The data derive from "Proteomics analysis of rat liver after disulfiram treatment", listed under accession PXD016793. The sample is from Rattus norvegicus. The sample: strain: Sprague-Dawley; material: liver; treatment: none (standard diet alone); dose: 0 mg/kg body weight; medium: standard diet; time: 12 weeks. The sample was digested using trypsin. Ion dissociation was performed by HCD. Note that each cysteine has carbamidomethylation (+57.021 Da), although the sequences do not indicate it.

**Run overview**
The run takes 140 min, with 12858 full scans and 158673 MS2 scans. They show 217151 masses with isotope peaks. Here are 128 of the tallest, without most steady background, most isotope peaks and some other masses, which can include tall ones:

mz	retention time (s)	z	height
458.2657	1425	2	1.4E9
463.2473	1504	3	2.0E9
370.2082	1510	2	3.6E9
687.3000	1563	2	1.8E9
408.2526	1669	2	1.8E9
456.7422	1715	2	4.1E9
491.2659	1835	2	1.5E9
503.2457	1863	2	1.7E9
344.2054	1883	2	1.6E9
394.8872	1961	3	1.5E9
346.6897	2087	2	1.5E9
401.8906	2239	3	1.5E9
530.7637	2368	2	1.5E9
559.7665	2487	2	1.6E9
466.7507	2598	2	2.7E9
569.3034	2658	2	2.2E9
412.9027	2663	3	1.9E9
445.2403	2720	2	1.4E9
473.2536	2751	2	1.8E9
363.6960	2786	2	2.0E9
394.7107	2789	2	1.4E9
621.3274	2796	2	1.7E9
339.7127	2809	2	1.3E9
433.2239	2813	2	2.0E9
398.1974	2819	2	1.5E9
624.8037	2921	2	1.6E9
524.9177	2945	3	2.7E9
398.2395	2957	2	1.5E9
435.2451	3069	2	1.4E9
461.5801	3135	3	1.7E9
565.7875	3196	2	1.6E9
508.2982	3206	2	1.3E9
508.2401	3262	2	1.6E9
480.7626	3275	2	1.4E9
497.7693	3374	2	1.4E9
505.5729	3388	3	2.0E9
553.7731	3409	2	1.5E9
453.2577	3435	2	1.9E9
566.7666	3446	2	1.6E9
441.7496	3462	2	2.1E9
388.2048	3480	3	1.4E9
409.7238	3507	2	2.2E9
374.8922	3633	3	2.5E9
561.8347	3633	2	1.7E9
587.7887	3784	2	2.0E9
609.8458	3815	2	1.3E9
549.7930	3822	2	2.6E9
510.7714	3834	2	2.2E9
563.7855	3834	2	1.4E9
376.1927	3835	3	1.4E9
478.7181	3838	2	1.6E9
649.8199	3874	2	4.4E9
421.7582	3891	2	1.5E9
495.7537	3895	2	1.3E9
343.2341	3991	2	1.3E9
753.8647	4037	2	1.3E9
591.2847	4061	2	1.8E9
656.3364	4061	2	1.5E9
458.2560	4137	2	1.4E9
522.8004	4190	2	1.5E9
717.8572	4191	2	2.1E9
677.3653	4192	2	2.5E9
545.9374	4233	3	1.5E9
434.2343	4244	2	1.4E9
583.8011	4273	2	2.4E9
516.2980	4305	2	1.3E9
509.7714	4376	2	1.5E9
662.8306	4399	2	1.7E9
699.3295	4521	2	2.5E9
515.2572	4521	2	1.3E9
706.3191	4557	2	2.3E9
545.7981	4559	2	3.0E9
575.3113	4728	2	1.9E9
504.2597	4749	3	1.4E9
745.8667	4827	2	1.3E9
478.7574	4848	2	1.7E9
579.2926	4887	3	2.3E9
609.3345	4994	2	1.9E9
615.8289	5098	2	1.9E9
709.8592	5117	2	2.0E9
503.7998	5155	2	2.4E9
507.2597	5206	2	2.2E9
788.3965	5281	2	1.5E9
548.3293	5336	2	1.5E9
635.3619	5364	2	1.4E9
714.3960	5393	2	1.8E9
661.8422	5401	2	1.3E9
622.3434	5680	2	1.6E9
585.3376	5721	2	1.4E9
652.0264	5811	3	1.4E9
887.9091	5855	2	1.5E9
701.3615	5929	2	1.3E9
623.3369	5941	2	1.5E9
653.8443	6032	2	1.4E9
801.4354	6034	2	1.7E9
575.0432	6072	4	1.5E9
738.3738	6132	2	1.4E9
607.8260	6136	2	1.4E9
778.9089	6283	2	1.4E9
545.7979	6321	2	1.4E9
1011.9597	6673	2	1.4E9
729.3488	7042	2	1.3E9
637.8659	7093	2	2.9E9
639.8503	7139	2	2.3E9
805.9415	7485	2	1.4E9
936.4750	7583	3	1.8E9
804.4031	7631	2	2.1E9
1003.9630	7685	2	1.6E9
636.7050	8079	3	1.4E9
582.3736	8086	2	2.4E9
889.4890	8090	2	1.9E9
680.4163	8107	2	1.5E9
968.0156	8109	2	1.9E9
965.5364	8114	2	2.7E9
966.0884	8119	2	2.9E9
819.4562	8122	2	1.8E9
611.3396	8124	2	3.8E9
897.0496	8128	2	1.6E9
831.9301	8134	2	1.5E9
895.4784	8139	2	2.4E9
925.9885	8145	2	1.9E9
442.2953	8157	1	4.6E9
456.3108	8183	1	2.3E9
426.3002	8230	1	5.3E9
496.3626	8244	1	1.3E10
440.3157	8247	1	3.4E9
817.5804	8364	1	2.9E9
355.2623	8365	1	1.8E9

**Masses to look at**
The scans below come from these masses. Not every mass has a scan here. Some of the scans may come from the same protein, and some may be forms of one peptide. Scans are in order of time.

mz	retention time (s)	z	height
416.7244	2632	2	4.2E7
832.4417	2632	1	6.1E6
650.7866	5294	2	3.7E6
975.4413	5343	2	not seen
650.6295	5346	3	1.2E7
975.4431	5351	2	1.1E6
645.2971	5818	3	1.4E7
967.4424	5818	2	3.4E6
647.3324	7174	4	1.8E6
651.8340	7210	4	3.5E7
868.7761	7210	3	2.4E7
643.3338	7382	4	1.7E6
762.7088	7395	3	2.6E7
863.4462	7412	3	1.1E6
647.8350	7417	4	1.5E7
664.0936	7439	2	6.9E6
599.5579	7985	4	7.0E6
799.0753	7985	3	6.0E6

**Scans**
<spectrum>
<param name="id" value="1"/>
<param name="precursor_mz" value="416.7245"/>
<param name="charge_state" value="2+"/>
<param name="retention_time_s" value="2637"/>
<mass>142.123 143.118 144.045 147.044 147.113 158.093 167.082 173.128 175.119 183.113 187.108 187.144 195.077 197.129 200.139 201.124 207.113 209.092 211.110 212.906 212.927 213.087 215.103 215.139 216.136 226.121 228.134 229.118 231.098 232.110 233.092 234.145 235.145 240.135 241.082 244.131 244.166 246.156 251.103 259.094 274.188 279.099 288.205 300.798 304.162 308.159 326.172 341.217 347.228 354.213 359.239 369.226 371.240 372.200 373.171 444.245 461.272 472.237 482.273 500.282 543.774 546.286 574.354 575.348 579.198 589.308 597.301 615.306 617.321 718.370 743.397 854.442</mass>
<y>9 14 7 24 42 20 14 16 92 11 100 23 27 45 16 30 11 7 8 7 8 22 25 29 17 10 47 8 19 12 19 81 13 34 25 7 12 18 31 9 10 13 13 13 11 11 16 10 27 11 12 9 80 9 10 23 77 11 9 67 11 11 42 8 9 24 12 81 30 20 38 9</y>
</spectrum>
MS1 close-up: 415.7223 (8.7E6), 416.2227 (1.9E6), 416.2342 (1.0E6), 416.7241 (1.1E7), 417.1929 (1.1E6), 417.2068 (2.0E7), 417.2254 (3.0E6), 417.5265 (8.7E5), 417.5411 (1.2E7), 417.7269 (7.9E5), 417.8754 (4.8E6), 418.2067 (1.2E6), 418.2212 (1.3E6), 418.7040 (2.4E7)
Assignments:
147.113 → y1+ +K
234.145 → y2+ +S
347.228 → y3+ +L
461.272 → y4+ +N
574.354 → y5+ +I
259.094 → b2+ +EE
216.136 → y2-H2O+
444.245 → y4-NH3+
241.082 → b2-H2O+
231.098 → a2+
341.217 → int. INL
Assignment: EEINLSK, high, 95%

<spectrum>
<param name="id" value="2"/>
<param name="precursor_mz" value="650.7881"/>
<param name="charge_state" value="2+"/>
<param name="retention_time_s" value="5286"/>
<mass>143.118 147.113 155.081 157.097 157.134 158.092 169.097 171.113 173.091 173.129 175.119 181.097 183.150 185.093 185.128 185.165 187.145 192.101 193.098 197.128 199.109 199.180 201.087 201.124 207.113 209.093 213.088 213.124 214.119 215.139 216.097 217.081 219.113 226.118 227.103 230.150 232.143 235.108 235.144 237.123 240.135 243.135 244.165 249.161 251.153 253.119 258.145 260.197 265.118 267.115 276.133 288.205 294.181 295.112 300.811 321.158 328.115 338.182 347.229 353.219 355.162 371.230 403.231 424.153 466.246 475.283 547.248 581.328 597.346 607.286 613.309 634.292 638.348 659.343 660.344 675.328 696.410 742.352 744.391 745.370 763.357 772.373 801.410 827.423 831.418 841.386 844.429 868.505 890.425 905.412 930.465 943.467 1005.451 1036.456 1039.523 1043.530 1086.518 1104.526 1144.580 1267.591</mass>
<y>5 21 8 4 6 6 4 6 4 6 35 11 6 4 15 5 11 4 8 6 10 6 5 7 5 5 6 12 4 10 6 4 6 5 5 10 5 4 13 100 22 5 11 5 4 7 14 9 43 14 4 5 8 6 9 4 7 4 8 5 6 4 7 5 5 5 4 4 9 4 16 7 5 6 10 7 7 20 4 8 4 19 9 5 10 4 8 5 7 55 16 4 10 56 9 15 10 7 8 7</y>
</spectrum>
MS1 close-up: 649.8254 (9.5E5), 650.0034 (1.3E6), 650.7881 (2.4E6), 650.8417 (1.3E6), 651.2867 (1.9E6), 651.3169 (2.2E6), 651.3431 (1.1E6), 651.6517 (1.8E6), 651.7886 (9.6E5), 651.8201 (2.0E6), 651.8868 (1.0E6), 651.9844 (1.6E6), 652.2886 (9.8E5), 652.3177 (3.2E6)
Assignments:
175.119 → y1+ +R
338.182 → y2+ +Y
466.246 → y3+ +Q
613.309 → y4+ +F
742.352 → y5+ +E
905.412 → y6+ +Y
1036.456 → y7+ +M
265.118 → b2+ +TY
158.092 → y1-NH3+
321.158 → y2-NH3+
237.123 → a2+
424.153 → int. MYE
Assignment: TYMYEFQYR, very high, 99%

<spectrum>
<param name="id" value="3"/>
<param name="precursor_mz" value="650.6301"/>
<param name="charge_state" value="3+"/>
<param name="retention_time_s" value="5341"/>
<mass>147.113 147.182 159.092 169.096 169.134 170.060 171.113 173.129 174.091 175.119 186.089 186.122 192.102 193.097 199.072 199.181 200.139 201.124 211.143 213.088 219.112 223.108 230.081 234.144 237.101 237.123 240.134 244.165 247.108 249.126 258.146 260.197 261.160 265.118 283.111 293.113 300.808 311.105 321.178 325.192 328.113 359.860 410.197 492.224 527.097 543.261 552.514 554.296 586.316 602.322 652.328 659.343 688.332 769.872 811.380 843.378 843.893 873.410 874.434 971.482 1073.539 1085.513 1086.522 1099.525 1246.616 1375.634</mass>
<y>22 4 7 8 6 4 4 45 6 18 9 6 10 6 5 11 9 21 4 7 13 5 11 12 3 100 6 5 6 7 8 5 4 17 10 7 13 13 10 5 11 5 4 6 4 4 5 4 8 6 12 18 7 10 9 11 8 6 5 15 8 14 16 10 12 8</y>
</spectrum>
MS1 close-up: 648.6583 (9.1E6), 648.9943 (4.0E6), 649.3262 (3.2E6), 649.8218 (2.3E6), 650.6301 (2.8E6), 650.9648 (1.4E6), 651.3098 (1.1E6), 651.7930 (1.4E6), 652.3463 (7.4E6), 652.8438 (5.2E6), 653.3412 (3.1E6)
Assignments:
147.113 → y1+ +K
234.144 → y2+ +S
321.178 → y3+ +S
652.328 → y6+ +PSF
971.482 → y8+ +YR
1246.616 → y10+ +FQ
688.332 → y11++ +E
769.872 → y12++ +Y
843.378 → y13++ +M[+15.9949]
265.118 → b2+ +TY
811.380 → y13-CH4SO++
247.108 → b2-H2O+
237.123 → a2+
Assignment: TYM[+15.9949]YEFQYRPSFSSK, very high, 99%

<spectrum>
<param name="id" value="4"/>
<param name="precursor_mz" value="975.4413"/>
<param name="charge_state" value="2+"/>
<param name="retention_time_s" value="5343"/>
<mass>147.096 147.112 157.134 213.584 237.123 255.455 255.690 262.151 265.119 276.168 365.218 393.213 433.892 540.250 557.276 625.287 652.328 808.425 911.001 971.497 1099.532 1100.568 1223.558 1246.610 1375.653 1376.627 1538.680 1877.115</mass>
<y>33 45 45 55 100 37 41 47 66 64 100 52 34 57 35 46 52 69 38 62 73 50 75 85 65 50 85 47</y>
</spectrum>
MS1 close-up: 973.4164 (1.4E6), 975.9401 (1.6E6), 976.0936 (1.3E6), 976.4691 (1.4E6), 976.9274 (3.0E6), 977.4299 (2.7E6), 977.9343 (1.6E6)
The same neutral mass as scan 3, at another charge and at about the same time. The peaks in common include scan 3's b2+, y1+, y6+, y8+ and y10+.
Assignments:
147.112 → y1+ +K
652.328 → y6+
808.425 → y7+ +R
971.497 → y8+ +Y
1099.532 → y9+ +Q
1246.610 → y10+ +F
1375.653 → y11+ +E
265.119 → b2+ +TY
237.123 → a2+
Assignment: TYM[+15.9949]YEFQYRPSFSSK, very high, 99%

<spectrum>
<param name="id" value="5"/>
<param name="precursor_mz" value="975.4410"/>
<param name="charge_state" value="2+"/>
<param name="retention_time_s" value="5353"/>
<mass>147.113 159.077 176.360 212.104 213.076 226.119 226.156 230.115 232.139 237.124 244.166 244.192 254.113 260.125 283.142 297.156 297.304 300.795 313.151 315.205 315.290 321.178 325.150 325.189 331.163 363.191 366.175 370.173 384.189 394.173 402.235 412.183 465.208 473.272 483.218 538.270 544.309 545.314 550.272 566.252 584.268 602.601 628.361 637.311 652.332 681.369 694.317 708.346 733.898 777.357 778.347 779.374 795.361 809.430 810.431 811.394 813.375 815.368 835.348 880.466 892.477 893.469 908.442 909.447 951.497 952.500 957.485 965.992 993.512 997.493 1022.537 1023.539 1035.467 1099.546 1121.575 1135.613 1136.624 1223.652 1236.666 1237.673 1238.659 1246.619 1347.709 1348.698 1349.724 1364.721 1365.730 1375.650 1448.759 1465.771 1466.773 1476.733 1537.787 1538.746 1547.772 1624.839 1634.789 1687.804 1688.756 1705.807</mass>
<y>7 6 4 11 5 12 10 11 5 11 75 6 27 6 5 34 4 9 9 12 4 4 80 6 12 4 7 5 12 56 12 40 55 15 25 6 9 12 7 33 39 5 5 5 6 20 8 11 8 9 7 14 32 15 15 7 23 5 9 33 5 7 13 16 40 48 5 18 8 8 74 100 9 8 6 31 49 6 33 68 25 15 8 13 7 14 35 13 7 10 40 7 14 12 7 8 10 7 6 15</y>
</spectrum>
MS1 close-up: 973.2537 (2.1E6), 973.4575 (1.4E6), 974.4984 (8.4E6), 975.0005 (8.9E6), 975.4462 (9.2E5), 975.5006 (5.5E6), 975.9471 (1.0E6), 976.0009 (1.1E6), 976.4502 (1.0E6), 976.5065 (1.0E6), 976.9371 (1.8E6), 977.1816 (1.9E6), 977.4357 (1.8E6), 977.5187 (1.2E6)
The same precursor as scan 4 and at about the same time. Shared peaks include that scan's y1+, y6+, y9+, y10+ and y11+.
Assignments:
147.113 → y1+ +K
321.178 → y3+ +SS
652.332 → y6+ +PSF
1099.546 → y9+ +QYR
550.272 → y9++
1246.619 → y10+ +F
1375.650 → y11+ +E
1538.746 → y12+ +Y
815.368 → b12++
237.124 → a2+
Assignment: TYM[+15.9949]YEFQYRPSFSSK, high, 90%

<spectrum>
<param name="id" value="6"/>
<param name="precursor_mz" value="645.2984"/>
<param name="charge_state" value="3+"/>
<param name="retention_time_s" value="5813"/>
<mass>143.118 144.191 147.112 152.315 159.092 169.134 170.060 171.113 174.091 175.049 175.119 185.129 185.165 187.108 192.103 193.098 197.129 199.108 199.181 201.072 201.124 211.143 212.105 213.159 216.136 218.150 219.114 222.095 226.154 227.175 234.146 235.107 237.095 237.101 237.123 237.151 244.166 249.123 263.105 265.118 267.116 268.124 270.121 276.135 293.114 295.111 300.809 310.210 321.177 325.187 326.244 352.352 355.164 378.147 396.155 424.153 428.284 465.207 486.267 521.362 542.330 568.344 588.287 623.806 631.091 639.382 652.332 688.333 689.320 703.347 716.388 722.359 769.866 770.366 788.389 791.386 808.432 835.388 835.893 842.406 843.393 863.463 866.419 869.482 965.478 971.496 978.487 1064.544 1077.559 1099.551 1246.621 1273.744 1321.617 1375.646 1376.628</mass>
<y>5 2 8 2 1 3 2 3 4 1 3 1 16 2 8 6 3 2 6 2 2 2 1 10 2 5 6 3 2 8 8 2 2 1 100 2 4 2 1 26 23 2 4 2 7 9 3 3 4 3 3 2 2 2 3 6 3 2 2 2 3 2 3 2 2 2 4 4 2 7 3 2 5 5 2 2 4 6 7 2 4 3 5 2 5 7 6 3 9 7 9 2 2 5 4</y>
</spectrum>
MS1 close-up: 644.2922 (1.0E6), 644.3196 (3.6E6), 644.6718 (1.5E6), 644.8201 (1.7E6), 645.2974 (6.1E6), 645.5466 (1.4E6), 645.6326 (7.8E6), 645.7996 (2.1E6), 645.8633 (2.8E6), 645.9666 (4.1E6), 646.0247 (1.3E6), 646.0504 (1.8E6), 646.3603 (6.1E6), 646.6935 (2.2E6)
Against scan 5, this peptide measures about 15.99 Da lighter. The peaks in common include scan 5's y1+, y3+, y6+, y9+ and y10+.
Assignments:
147.112 → y1+ +K
234.146 → y2+ +S
321.177 → y3+ +S
652.332 → y6+ +PSF
808.432 → y7+ +R
971.496 → y8+ +Y
1099.551 → y9+ +Q
1246.621 → y10+ +F
623.806 → y10++
688.333 → y11++ +E
769.866 → y12++ +Y
835.388 → y13++ +M
265.118 → b2+ +TY
396.155 → b3+ +M
216.136 → y2-H2O+
378.147 → b3-H2O+
237.123 → a2+
235.107 → int. SF
267.116 → int. YM-CO
276.135 → int. FQ
293.114 → int. YE
295.111 → int. YM
424.153 → int. MYE
770.366 → y12++ M+1
835.893 → y13++ M+1
Assignment: TYMYEFQYRPSFSSK, very high, 99%

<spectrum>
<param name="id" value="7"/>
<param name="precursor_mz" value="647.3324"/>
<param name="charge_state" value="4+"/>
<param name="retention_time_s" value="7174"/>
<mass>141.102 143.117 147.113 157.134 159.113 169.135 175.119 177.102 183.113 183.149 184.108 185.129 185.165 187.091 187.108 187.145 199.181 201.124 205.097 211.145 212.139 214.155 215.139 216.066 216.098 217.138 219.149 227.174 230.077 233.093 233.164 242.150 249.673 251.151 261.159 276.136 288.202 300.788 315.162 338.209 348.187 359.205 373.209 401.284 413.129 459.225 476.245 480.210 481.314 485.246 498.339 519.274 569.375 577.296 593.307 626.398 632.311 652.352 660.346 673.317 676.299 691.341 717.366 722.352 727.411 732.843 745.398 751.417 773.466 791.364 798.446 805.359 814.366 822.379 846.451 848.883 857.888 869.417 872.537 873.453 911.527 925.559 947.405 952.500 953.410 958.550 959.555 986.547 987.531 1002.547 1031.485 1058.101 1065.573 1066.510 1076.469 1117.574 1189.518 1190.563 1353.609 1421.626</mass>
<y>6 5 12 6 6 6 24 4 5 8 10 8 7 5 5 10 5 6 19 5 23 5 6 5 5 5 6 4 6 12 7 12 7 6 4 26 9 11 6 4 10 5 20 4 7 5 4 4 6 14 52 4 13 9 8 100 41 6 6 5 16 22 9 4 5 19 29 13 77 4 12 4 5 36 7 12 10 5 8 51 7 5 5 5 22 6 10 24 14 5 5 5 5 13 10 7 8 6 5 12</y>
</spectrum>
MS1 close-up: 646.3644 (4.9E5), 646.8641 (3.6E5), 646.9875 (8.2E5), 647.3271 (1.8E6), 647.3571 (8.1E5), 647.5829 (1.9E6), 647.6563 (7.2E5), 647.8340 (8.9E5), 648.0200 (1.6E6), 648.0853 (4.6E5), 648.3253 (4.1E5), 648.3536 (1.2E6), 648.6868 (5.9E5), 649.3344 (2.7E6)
Assignments:
175.119 → y1+ +R
288.202 → y2+ +L
401.284 → y3+ +I
498.339 → y4+ +P
249.673 → y4++
569.375 → y5+ +A
626.398 → y6+ +G
773.466 → y7+ +F
872.537 → y8+ +V
959.555 → y9+ +S
276.136 → b2+ +M[+15.9949]K
660.346 → b6+
676.299 → b13++
732.843 → b14++ +I
814.366 → b15++ +Y
857.888 → b16++ +S
673.317 → b19+++ +VFG
481.314 → y4-NH3+
212.139 → b2-CH4SO+
805.359 → b15-H2O++
848.883 → b16-H2O++
Assignment: M[+15.9949]KPSTVVGDHGD[-18.0106]EIYSVFGAPILR, very low, 35% or M[+15.9949]KPSTVVGD[-18.0106]HGDEIYSVFGAPILR, very low, 35% or M[+15.9949]KPSTVVGDHGDE[-18.0106]IYSVFGAPILR, very low, 10% or something else, very low, 20%

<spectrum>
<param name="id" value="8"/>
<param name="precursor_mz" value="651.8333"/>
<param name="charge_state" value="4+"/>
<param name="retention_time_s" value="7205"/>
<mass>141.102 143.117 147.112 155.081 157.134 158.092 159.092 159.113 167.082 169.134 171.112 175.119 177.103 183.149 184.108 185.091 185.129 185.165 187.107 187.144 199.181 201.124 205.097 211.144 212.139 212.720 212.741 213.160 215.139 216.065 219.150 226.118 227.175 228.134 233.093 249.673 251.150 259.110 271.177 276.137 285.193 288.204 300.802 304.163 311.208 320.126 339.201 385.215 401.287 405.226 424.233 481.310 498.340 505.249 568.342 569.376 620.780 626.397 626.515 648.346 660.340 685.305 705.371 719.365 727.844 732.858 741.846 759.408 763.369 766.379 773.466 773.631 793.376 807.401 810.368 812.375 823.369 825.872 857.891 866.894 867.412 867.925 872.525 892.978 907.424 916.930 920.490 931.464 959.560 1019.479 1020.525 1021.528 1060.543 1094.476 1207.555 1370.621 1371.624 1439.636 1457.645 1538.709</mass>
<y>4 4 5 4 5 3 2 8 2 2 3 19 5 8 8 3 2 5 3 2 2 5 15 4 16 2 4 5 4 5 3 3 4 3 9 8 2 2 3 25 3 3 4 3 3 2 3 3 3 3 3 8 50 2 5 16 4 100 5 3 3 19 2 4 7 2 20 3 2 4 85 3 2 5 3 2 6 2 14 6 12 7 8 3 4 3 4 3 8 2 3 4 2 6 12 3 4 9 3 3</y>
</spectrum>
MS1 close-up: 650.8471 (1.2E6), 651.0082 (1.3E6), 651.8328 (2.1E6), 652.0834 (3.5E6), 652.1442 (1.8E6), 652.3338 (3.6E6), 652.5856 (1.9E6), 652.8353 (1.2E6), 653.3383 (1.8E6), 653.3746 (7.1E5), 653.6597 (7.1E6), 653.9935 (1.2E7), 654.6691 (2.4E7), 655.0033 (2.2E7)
Assignments:
175.119 → y1+ +R
288.204 → y2+ +L
401.287 → y3+ +I
498.340 → y4+ +P
249.673 → y4++
569.376 → y5+ +A
285.193 → y5++
626.397 → y6+ +G
773.466 → y7+ +F
872.525 → y8+ +V
959.560 → y9+ +S
276.137 → b2+ +M[+15.9949]K
660.340 → b6+
759.408 → b7+ +V
931.464 → b9+ +GD
620.780 → b12++ +HGD
685.305 → b13++ +E
741.846 → b14++ +I
823.369 → b15++ +Y
866.894 → b16++ +S
158.092 → y1-NH3+
271.177 → y2-NH3+
481.310 → y4-NH3+
212.139 → b2-CH4SO+
259.110 → b2-NH3+
857.891 → b16-H2O++
907.424 → b17-H2O++
159.113 → int. SV-CO
167.082 → int. PS-H2O
177.103 → int. FG-CO
183.149 → int. PI-CO
185.091 → int. PS
187.107 → int. SV
199.181 → int. IL-CO
201.124 → int. TV
205.097 → int. FG
211.144 → int. PI
226.118 → int. GAP
227.175 → int. IL
304.163 → int. VFG
339.201 → int. GAPI
Assignment: M[+15.9949]KPSTVVGDHGDEIYSVFGAPILR, very high, 99%

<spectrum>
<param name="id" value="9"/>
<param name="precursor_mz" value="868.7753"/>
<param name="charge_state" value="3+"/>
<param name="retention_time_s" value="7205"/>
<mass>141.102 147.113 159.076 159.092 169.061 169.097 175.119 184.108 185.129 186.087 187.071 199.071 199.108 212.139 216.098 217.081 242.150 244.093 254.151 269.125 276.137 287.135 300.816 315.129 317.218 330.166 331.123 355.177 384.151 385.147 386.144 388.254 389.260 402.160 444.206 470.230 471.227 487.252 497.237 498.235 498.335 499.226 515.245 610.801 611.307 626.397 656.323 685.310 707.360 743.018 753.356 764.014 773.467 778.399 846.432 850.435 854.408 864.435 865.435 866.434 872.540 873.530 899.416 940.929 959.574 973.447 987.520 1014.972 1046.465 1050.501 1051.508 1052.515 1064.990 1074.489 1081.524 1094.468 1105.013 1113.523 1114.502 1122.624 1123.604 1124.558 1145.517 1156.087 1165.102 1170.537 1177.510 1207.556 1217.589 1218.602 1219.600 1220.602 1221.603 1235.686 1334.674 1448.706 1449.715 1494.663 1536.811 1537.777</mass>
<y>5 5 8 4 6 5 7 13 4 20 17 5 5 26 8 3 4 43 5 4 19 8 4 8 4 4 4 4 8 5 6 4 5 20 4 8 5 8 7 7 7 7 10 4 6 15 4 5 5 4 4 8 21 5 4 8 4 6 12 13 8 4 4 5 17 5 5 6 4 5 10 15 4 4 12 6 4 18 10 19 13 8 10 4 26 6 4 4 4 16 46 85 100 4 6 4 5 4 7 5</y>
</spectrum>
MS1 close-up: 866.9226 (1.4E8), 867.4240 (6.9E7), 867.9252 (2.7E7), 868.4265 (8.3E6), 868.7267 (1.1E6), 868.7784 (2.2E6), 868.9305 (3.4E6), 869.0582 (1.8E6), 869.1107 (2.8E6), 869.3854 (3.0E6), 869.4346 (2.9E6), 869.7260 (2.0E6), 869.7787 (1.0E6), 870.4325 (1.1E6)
Same neutral mass as scan 8, at another charge and at about the same time. Recurring here: scan 8's b2+, b13++, y1+, y4+, y6+, y7+, y8+ and y9+.
Assignments:
175.119 → y1+ +R
498.335 → y4+ +PIL
626.397 → y6+ +GA
773.467 → y7+ +F
872.540 → y8+ +V
959.574 → y9+ +S
1122.624 → y10+ +Y
1536.811 → y14+
1165.102 → y22++
276.137 → b2+ +M[+15.9949]K
685.310 → b13++
1156.087 → y22-H2O++
212.139 → b2-CH4SO+
355.177 → b3-H2O+
1050.501 → b10-H2O+
1051.508 → b10-NH3+
Assignment: M[+15.9949]KPSTVVGDHGDEIYSVFGAPILR, high, 90%

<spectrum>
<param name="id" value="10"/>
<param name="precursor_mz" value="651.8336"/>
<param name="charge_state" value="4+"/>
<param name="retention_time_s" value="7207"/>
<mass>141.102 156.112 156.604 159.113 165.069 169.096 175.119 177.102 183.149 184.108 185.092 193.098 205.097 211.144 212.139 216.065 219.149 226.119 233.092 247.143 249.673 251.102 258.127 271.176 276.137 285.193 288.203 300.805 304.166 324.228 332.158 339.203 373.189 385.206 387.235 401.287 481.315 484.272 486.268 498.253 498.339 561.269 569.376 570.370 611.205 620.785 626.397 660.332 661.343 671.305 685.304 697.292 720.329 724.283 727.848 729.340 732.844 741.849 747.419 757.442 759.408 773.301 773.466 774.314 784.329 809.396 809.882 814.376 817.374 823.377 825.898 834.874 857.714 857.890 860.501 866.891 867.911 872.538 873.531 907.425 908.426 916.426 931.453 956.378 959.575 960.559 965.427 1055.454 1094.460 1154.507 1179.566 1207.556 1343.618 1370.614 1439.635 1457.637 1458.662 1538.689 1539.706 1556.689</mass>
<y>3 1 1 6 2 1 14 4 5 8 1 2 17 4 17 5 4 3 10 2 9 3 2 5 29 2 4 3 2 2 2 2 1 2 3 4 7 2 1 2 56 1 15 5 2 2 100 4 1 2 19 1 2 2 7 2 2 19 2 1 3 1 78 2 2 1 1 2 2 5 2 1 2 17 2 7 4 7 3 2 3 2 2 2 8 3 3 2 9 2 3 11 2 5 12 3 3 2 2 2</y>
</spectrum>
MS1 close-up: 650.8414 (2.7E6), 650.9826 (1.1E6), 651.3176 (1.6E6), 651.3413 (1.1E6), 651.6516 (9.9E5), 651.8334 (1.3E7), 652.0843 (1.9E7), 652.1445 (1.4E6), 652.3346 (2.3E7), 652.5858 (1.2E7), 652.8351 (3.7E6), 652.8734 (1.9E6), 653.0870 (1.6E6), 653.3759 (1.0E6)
Same precursor as scan 8 and at about the same time. Recurring here: that scan's y4+, y4++, y5+, y5++, y6+, y7+, y8+ and y9+.
Assignments:
175.119 → y1+ +R
288.203 → y2+ +L
401.287 → y3+ +I
498.339 → y4+ +P
249.673 → y4++
569.376 → y5+ +A
285.193 → y5++
626.397 → y6+ +G
773.466 → y7+ +F
387.235 → y7++
872.538 → y8+ +V
959.575 → y9+ +S
276.137 → b2+ +M[+15.9949]K
373.189 → b3+ +P
561.269 → b5+ +ST
660.332 → b6+ +V
759.408 → b7+ +V
931.453 → b9+ +GD
620.785 → b12++ +HGD
685.304 → b13++ +E
741.849 → b14++ +I
823.377 → b15++ +Y
866.891 → b16++ +S
916.426 → b17++ +V
271.176 → y2-NH3+
481.315 → y4-NH3+
212.139 → b2-CH4SO+
258.127 → b2-H2O+
732.844 → b14-H2O++
814.376 → b15-H2O++
857.890 → b16-H2O++
907.425 → b17-H2O++
141.102 → int. AP-CO
169.096 → int. AP
177.102 → int. FG-CO
183.149 → int. PI-CO
185.092 → int. PS
205.097 → int. FG
211.144 → int. PI
219.149 → int. VF-CO
226.119 → int. GAP
233.092 → int. YS-H2O
247.143 → int. VF
251.102 → int. YS
304.166 → int. VFG
324.228 → int. PIL
339.203 → int. GAPI
385.206 → int. PSTV
484.272 → int. PSTVV
Assignment: M[+15.9949]KPSTVVGDHGDEIYSVFGAPILR, very high, 99%

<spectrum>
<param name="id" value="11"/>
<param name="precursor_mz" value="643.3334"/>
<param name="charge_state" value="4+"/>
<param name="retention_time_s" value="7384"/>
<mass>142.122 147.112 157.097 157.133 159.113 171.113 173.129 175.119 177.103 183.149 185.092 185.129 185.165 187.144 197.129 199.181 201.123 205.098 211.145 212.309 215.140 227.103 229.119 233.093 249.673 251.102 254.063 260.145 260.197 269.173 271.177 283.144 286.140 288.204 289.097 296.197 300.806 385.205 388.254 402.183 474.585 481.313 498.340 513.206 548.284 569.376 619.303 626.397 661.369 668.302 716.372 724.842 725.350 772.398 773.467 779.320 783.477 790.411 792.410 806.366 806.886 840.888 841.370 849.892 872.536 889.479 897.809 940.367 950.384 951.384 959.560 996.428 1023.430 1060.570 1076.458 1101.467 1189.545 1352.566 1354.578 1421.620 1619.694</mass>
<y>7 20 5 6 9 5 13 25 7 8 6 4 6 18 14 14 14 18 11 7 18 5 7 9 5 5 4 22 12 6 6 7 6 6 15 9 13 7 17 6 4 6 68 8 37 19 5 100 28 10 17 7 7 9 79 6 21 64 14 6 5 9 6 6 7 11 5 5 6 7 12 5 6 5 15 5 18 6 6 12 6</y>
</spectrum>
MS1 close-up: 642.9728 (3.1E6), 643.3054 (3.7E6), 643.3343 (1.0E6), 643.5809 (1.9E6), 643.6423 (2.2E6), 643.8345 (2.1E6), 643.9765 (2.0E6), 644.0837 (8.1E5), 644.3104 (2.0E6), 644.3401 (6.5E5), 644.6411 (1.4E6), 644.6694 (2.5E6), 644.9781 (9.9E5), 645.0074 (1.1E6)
Assignments:
175.119 → y1+ +R
288.204 → y2+ +L
498.340 → y4+ +PI
249.673 → y4++
569.376 → y5+ +A
626.397 → y6+ +G
773.467 → y7+ +F
872.536 → y8+ +V
959.560 → y9+ +S
260.145 → b2+ +MK
668.302 → b13++
724.842 → b14++ +I
849.892 → b16++ +YS
271.177 → y2-NH3+
481.313 → y4-NH3+
840.888 → b16-H2O++
841.370 → b16-NH3++
286.140 → int. PST
385.205 → int. PSTV
725.350 → b14++ M+1
Assignment: MKPSTVVGDHGD[-18.0106]EIYSVFGAPILR, very low, 10% or MKPSTVVGD[-18.0106]HGDEIYSVFGAPILR, very low, 10% or MKPST[-18.0106]VVGDHGDEIYSVFGAPILR, very low, 5% or something else, moderate, 75%

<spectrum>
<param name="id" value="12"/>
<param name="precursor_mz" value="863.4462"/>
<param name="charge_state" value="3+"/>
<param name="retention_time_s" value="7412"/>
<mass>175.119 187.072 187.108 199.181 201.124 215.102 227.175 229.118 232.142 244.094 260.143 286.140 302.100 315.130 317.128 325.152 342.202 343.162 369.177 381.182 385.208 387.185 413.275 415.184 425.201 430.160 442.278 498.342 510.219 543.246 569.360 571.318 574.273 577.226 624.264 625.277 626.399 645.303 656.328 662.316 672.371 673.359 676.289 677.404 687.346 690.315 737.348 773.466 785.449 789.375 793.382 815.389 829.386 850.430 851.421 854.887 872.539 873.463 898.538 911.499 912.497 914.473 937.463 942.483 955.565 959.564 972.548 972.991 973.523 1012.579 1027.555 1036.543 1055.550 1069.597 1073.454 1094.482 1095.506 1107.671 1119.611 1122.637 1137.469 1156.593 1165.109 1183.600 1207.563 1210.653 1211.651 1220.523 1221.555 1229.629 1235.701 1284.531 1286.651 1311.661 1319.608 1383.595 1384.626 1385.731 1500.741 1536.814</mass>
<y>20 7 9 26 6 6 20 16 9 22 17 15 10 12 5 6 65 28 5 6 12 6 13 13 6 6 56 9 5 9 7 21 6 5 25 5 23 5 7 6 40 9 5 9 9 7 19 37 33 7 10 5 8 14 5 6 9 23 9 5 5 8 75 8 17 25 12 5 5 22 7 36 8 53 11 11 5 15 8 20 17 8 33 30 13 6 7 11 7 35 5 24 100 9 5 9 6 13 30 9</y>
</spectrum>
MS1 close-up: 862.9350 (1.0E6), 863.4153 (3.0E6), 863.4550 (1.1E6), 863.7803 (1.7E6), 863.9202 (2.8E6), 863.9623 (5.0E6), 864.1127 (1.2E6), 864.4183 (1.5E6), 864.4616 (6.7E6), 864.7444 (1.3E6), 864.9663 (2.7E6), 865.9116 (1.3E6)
Against scan 9, this peptide measures about 15.99 Da lighter. The peaks in common include scan 9's y4+, y6+, y7+, y8+, y9+, y10+, y14+ and y22++. Moved by the same mass: that scan's b2+ to 260.143.
Assignments:
175.119 → y1+ +R
498.342 → y4+ +PIL
626.399 → y6+ +GA
773.466 → y7+ +F
872.539 → y8+ +V
959.564 → y9+ +S
1122.637 → y10+ +Y
1235.701 → y11+ +I
1536.814 → y14+ +GDE
972.991 → y18++
1165.109 → y22++
260.143 → b2+ +MK
815.389 → b15++
914.473 → y17-H2O++
1156.593 → y22-NH3++
1207.563 → b12-NH3+
Assignment: MKPSTVVGDHGDEIYSVFGAPILR, high, 90%
Probable co-eluting peptide: ILDVGCGGGLLTEPLGR [z=2] - b2+ 227.175, y2+ 232.142, b3+ 342.202, y4+ 442.278, y5+ 571.318, y6+ 672.371, y7+ 785.449, b9+ 829.386, y8+ 898.538, y10+ 1012.579, b11+ 1055.550, y11+ 1069.597, y12+ 1229.629, y13+ 1286.651, y15+ 1500.741

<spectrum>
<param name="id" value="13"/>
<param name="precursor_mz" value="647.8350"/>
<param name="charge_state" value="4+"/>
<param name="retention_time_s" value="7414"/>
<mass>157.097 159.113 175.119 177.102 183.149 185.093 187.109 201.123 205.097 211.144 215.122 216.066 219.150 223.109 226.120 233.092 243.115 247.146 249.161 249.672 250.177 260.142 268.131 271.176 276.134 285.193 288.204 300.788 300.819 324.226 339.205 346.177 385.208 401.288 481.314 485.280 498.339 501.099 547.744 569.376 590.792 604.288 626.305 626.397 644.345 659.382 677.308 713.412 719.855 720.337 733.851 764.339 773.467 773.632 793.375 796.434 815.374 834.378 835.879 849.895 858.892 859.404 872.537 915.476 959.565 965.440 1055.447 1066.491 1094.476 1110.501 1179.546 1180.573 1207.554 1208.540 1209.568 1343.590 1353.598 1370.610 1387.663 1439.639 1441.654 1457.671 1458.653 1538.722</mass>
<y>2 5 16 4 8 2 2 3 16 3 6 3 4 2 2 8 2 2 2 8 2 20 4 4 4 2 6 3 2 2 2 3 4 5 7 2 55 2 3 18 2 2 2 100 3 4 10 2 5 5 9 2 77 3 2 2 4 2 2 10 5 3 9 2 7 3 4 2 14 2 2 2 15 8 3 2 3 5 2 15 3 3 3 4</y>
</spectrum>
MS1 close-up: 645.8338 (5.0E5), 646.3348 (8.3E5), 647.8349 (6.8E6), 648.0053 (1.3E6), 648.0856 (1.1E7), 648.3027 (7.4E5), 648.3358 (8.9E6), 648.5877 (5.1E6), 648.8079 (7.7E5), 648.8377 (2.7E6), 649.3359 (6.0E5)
Same neutral mass as scan 12, in a different charge state and at about the same time. Recurring here: scan 12's b2+, b15++, y1+, y4+, y6+, y7+, y8+ and y9+.
Assignments:
175.119 → y1+ +R
288.204 → y2+ +L
401.288 → y3+ +I
498.339 → y4+ +P
249.672 → y4++
569.376 → y5+ +A
285.193 → y5++
626.397 → y6+ +G
773.467 → y7+ +F
872.537 → y8+ +V
959.565 → y9+ +S
260.142 → b2+ +MK
644.345 → b6+
915.476 → b9+ +VGD
1353.598 → b13+
677.308 → b13++
733.851 → b14++ +I
815.374 → b15++ +Y
858.892 → b16++ +S
271.176 → y2-NH3+
481.314 → y4-NH3+
243.115 → b2-NH3+
1207.554 → b12-NH3+
849.895 → b16-H2O++
157.097 → int. VG
159.113 → int. SV-CO
177.102 → int. FG-CO
183.149 → int. PI-CO
185.093 → int. PS
187.109 → int. SV
201.123 → int. TV
205.097 → int. FG
211.144 → int. PI
219.150 → int. VF-CO
226.120 → int. GAP
247.146 → int. VF
276.134 → int. FGA
324.226 → int. PIL
339.205 → int. GAPI
385.208 → int. PSTV
Assignment: MKPSTVVGDHGDEIYSVFGAPILR, very high, 99%

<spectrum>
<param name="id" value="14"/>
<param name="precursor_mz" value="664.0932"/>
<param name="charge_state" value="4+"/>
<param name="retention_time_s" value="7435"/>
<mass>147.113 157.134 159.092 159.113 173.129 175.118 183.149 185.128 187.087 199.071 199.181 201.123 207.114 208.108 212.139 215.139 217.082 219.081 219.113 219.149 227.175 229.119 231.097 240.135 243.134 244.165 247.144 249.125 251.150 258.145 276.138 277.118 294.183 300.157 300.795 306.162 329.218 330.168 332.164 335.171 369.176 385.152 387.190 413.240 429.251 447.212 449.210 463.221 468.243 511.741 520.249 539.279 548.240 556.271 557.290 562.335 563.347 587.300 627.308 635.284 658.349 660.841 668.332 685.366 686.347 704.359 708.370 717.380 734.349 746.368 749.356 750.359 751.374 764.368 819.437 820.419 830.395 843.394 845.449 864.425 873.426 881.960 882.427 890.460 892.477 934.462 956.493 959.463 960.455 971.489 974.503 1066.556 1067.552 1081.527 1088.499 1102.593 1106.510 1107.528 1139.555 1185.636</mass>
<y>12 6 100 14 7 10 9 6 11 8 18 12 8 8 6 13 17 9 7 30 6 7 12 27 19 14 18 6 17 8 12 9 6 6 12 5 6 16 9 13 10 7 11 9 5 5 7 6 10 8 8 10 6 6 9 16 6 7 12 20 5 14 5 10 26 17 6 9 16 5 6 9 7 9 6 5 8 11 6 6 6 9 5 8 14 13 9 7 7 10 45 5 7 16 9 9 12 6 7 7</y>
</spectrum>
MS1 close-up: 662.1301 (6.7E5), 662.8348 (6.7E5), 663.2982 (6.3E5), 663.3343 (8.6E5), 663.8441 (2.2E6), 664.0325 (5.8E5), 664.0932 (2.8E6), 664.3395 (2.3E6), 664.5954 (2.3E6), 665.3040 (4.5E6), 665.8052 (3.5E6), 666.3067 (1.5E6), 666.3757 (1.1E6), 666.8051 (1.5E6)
Assignments:
556.271 → y5+
627.308 → y6+ +A
764.368 → y7+ +H
974.503 → y9+ +PL
1102.593 → y10+ +K
660.841 → y12++ +AM[+15.9949]
717.380 → y13++ +L
881.960 → y16++ +SEL
258.145 → b2+ +EK
387.190 → b3+ +E
557.290 → b5+ +VA
704.359 → b6+ +F
1106.510 → b9+ +WSE
243.134 → y2-H2O+
956.493 → y9-H2O+
1185.636 → y11-CH4SO+
708.370 → y13-H2O++
240.135 → b2-H2O+
369.176 → b3-H2O+
468.243 → b4-H2O+
539.279 → b5-H2O+
686.347 → b6-H2O+
959.463 → b8-H2O+
1088.499 → b9-H2O+
300.157 → int. EVA
332.164 → int. LAM[+15.9949]
159.092 → immonium W
Assignment: EKEVAFWSELLAM[+15.9949]KPLHAGHTEL as its M+1 isotope, very high, 99%

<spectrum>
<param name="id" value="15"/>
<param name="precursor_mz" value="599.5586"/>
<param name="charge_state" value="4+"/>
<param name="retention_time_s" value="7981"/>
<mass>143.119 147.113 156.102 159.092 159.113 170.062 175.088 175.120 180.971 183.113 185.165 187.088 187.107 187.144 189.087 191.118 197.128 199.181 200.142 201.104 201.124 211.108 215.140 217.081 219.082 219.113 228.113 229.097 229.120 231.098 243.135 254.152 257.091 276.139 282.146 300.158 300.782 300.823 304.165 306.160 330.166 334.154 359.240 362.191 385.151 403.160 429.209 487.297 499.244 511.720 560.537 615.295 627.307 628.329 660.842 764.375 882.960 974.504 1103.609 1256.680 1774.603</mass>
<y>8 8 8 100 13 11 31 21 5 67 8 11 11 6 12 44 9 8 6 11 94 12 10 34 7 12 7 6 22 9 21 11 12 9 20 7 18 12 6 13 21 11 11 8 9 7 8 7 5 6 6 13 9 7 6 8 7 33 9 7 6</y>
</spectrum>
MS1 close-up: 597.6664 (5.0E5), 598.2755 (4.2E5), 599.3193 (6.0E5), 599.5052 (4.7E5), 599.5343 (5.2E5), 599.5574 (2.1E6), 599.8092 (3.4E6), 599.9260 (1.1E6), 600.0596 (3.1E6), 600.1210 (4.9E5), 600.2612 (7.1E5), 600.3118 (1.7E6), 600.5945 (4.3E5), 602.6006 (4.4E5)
Assignments:
362.191 → y3+ +TEL
499.244 → y4+ +H
627.307 → y6+ +AG
764.375 → y7+ +H
974.504 → y9+ +PL
660.842 → y12++ +AM[+15.9949]K
229.120 → b2+ +EV
300.158 → b3+ +A
243.135 → y2-H2O+
1256.680 → y12-CH4SO+
211.108 → b2-H2O+
282.146 → b3-H2O+
429.209 → b4-H2O+
615.295 → b5-H2O+
201.124 → a2+
330.166 → int. SEL
385.151 → int. WSE-H2O
403.160 → int. WSE
159.092 → immonium W
Assignment: EVAFWSELLAM[+15.9949]KPLHAGHTEL, high, 90%

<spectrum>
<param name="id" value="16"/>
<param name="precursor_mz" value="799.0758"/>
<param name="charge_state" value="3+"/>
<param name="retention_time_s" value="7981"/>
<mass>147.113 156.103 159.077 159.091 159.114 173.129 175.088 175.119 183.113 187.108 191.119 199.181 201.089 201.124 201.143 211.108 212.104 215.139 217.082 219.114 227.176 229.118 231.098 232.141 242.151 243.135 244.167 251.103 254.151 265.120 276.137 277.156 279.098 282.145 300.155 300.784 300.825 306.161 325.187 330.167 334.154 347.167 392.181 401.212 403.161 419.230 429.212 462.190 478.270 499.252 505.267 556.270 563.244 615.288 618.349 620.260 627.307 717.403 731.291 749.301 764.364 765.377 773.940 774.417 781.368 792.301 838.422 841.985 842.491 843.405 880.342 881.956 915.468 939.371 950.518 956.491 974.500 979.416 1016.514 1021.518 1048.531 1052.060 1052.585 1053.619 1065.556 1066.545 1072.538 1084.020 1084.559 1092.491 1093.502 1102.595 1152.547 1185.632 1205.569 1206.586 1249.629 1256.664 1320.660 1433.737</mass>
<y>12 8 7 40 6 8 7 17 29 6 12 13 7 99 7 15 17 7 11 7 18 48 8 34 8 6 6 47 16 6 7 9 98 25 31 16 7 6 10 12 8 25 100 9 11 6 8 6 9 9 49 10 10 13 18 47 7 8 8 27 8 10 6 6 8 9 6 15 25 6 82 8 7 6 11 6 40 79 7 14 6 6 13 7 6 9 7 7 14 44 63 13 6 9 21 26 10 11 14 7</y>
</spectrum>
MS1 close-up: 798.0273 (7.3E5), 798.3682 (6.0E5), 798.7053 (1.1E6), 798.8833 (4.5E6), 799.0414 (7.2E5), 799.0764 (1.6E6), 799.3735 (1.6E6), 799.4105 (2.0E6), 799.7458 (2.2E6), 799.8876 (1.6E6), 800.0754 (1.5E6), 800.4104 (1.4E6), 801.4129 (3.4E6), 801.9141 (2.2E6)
The same neutral mass as scan 15, in a different charge state and at about the same time. The peaks in common include that scan's b2+, b3+, y4+, y6+, y7+ and y9+.
Assignments:
499.252 → y4+
556.270 → y5+ +G
627.307 → y6+ +A
764.364 → y7+ +H
974.500 → y9+ +PL
1102.595 → y10+ +K
1249.629 → y11+ +M[+15.9949]
1320.660 → y12+ +A
1433.737 → y13+ +L
881.956 → y16++ +SEL
1048.531 → y18++ +FW
229.118 → b2+ +EV
300.155 → b3+ +A
243.135 → y2-H2O+
956.491 → y9-H2O+
1185.632 → y11-CH4SO+
1256.664 → y12-CH4SO+
211.108 → b2-H2O+
282.145 → b3-H2O+
429.212 → b4-H2O+
615.288 → b5-H2O+
201.124 → a2+
330.167 → int. SEL
403.161 → int. WSE
159.091 → immonium W
Assignment: EVAFWSELLAM[+15.9949]KPLHAGHTEL, very high, 99%
Probable co-eluting peptide: DYLLLVMEGTDDGR [z=2] - y1+ 175.119, y2+ 232.141, b2+ 279.098, y3+ 347.167, b3+ 392.181, y4+ 462.190, b4+ 505.267, b5+ 618.349, y6+ 620.260, y7+ 749.301, y8+ 880.342, y9+ 979.416, y10+ 1092.491, y11+ 1205.569

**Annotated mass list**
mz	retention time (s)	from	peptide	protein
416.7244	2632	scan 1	EEINLSK	Ces1e
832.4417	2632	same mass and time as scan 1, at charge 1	EEINLSK	Ces1e
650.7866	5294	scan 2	TYMYEFQYR	Ces1e (or a close relative)
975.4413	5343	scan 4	TYM[+15.9949]YEFQYRPSFSSK	Ces1e
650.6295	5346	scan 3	TYM[+15.9949]YEFQYRPSFSSK	Ces1e
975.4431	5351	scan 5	TYM[+15.9949]YEFQYRPSFSSK	Ces1e
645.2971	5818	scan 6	TYMYEFQYRPSFSSK	Ces1e
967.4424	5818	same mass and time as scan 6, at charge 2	TYMYEFQYRPSFSSK	Ces1e
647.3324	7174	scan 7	M[+15.9949]KPSTVVGDHGD[-18.0106]EIYSVFGAPILR (only a guess)	Ces1e, if the peptide is right
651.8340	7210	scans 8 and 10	M[+15.9949]KPSTVVGDHGDEIYSVFGAPILR	Ces1e
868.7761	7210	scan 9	M[+15.9949]KPSTVVGDHGDEIYSVFGAPILR	Ces1e
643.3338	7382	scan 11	MKPSTVVGDHGD[-18.0106]EIYSVFGAPILR (only a guess)	Ces1e, if the peptide is right
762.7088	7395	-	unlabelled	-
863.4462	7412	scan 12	MKPSTVVGDHGDEIYSVFGAPILR	Ces1e
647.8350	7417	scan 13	MKPSTVVGDHGDEIYSVFGAPILR	Ces1e
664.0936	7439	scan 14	EKEVAFWSELLAM[+15.9949]KPLHAGHTEL as its M+1 isotope	Ces1e
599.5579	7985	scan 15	EVAFWSELLAM[+15.9949]KPLHAGHTEL	Ces1e
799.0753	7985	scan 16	EVAFWSELLAM[+15.9949]KPLHAGHTEL	Ces1e

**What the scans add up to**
- Scans 1, 2, 3, 4, 5, 6, 8, 9, 10, 12, 13, 14, 15 and 16: 6 peptides of Carboxylesterase 1E (Ces1e, Q63108). These scans cover residues 442-480, 486-492 and 539-561 of its 561 residues. 1 of the peptides could also come from a close relative. Scans 7 and 11 may belong here too.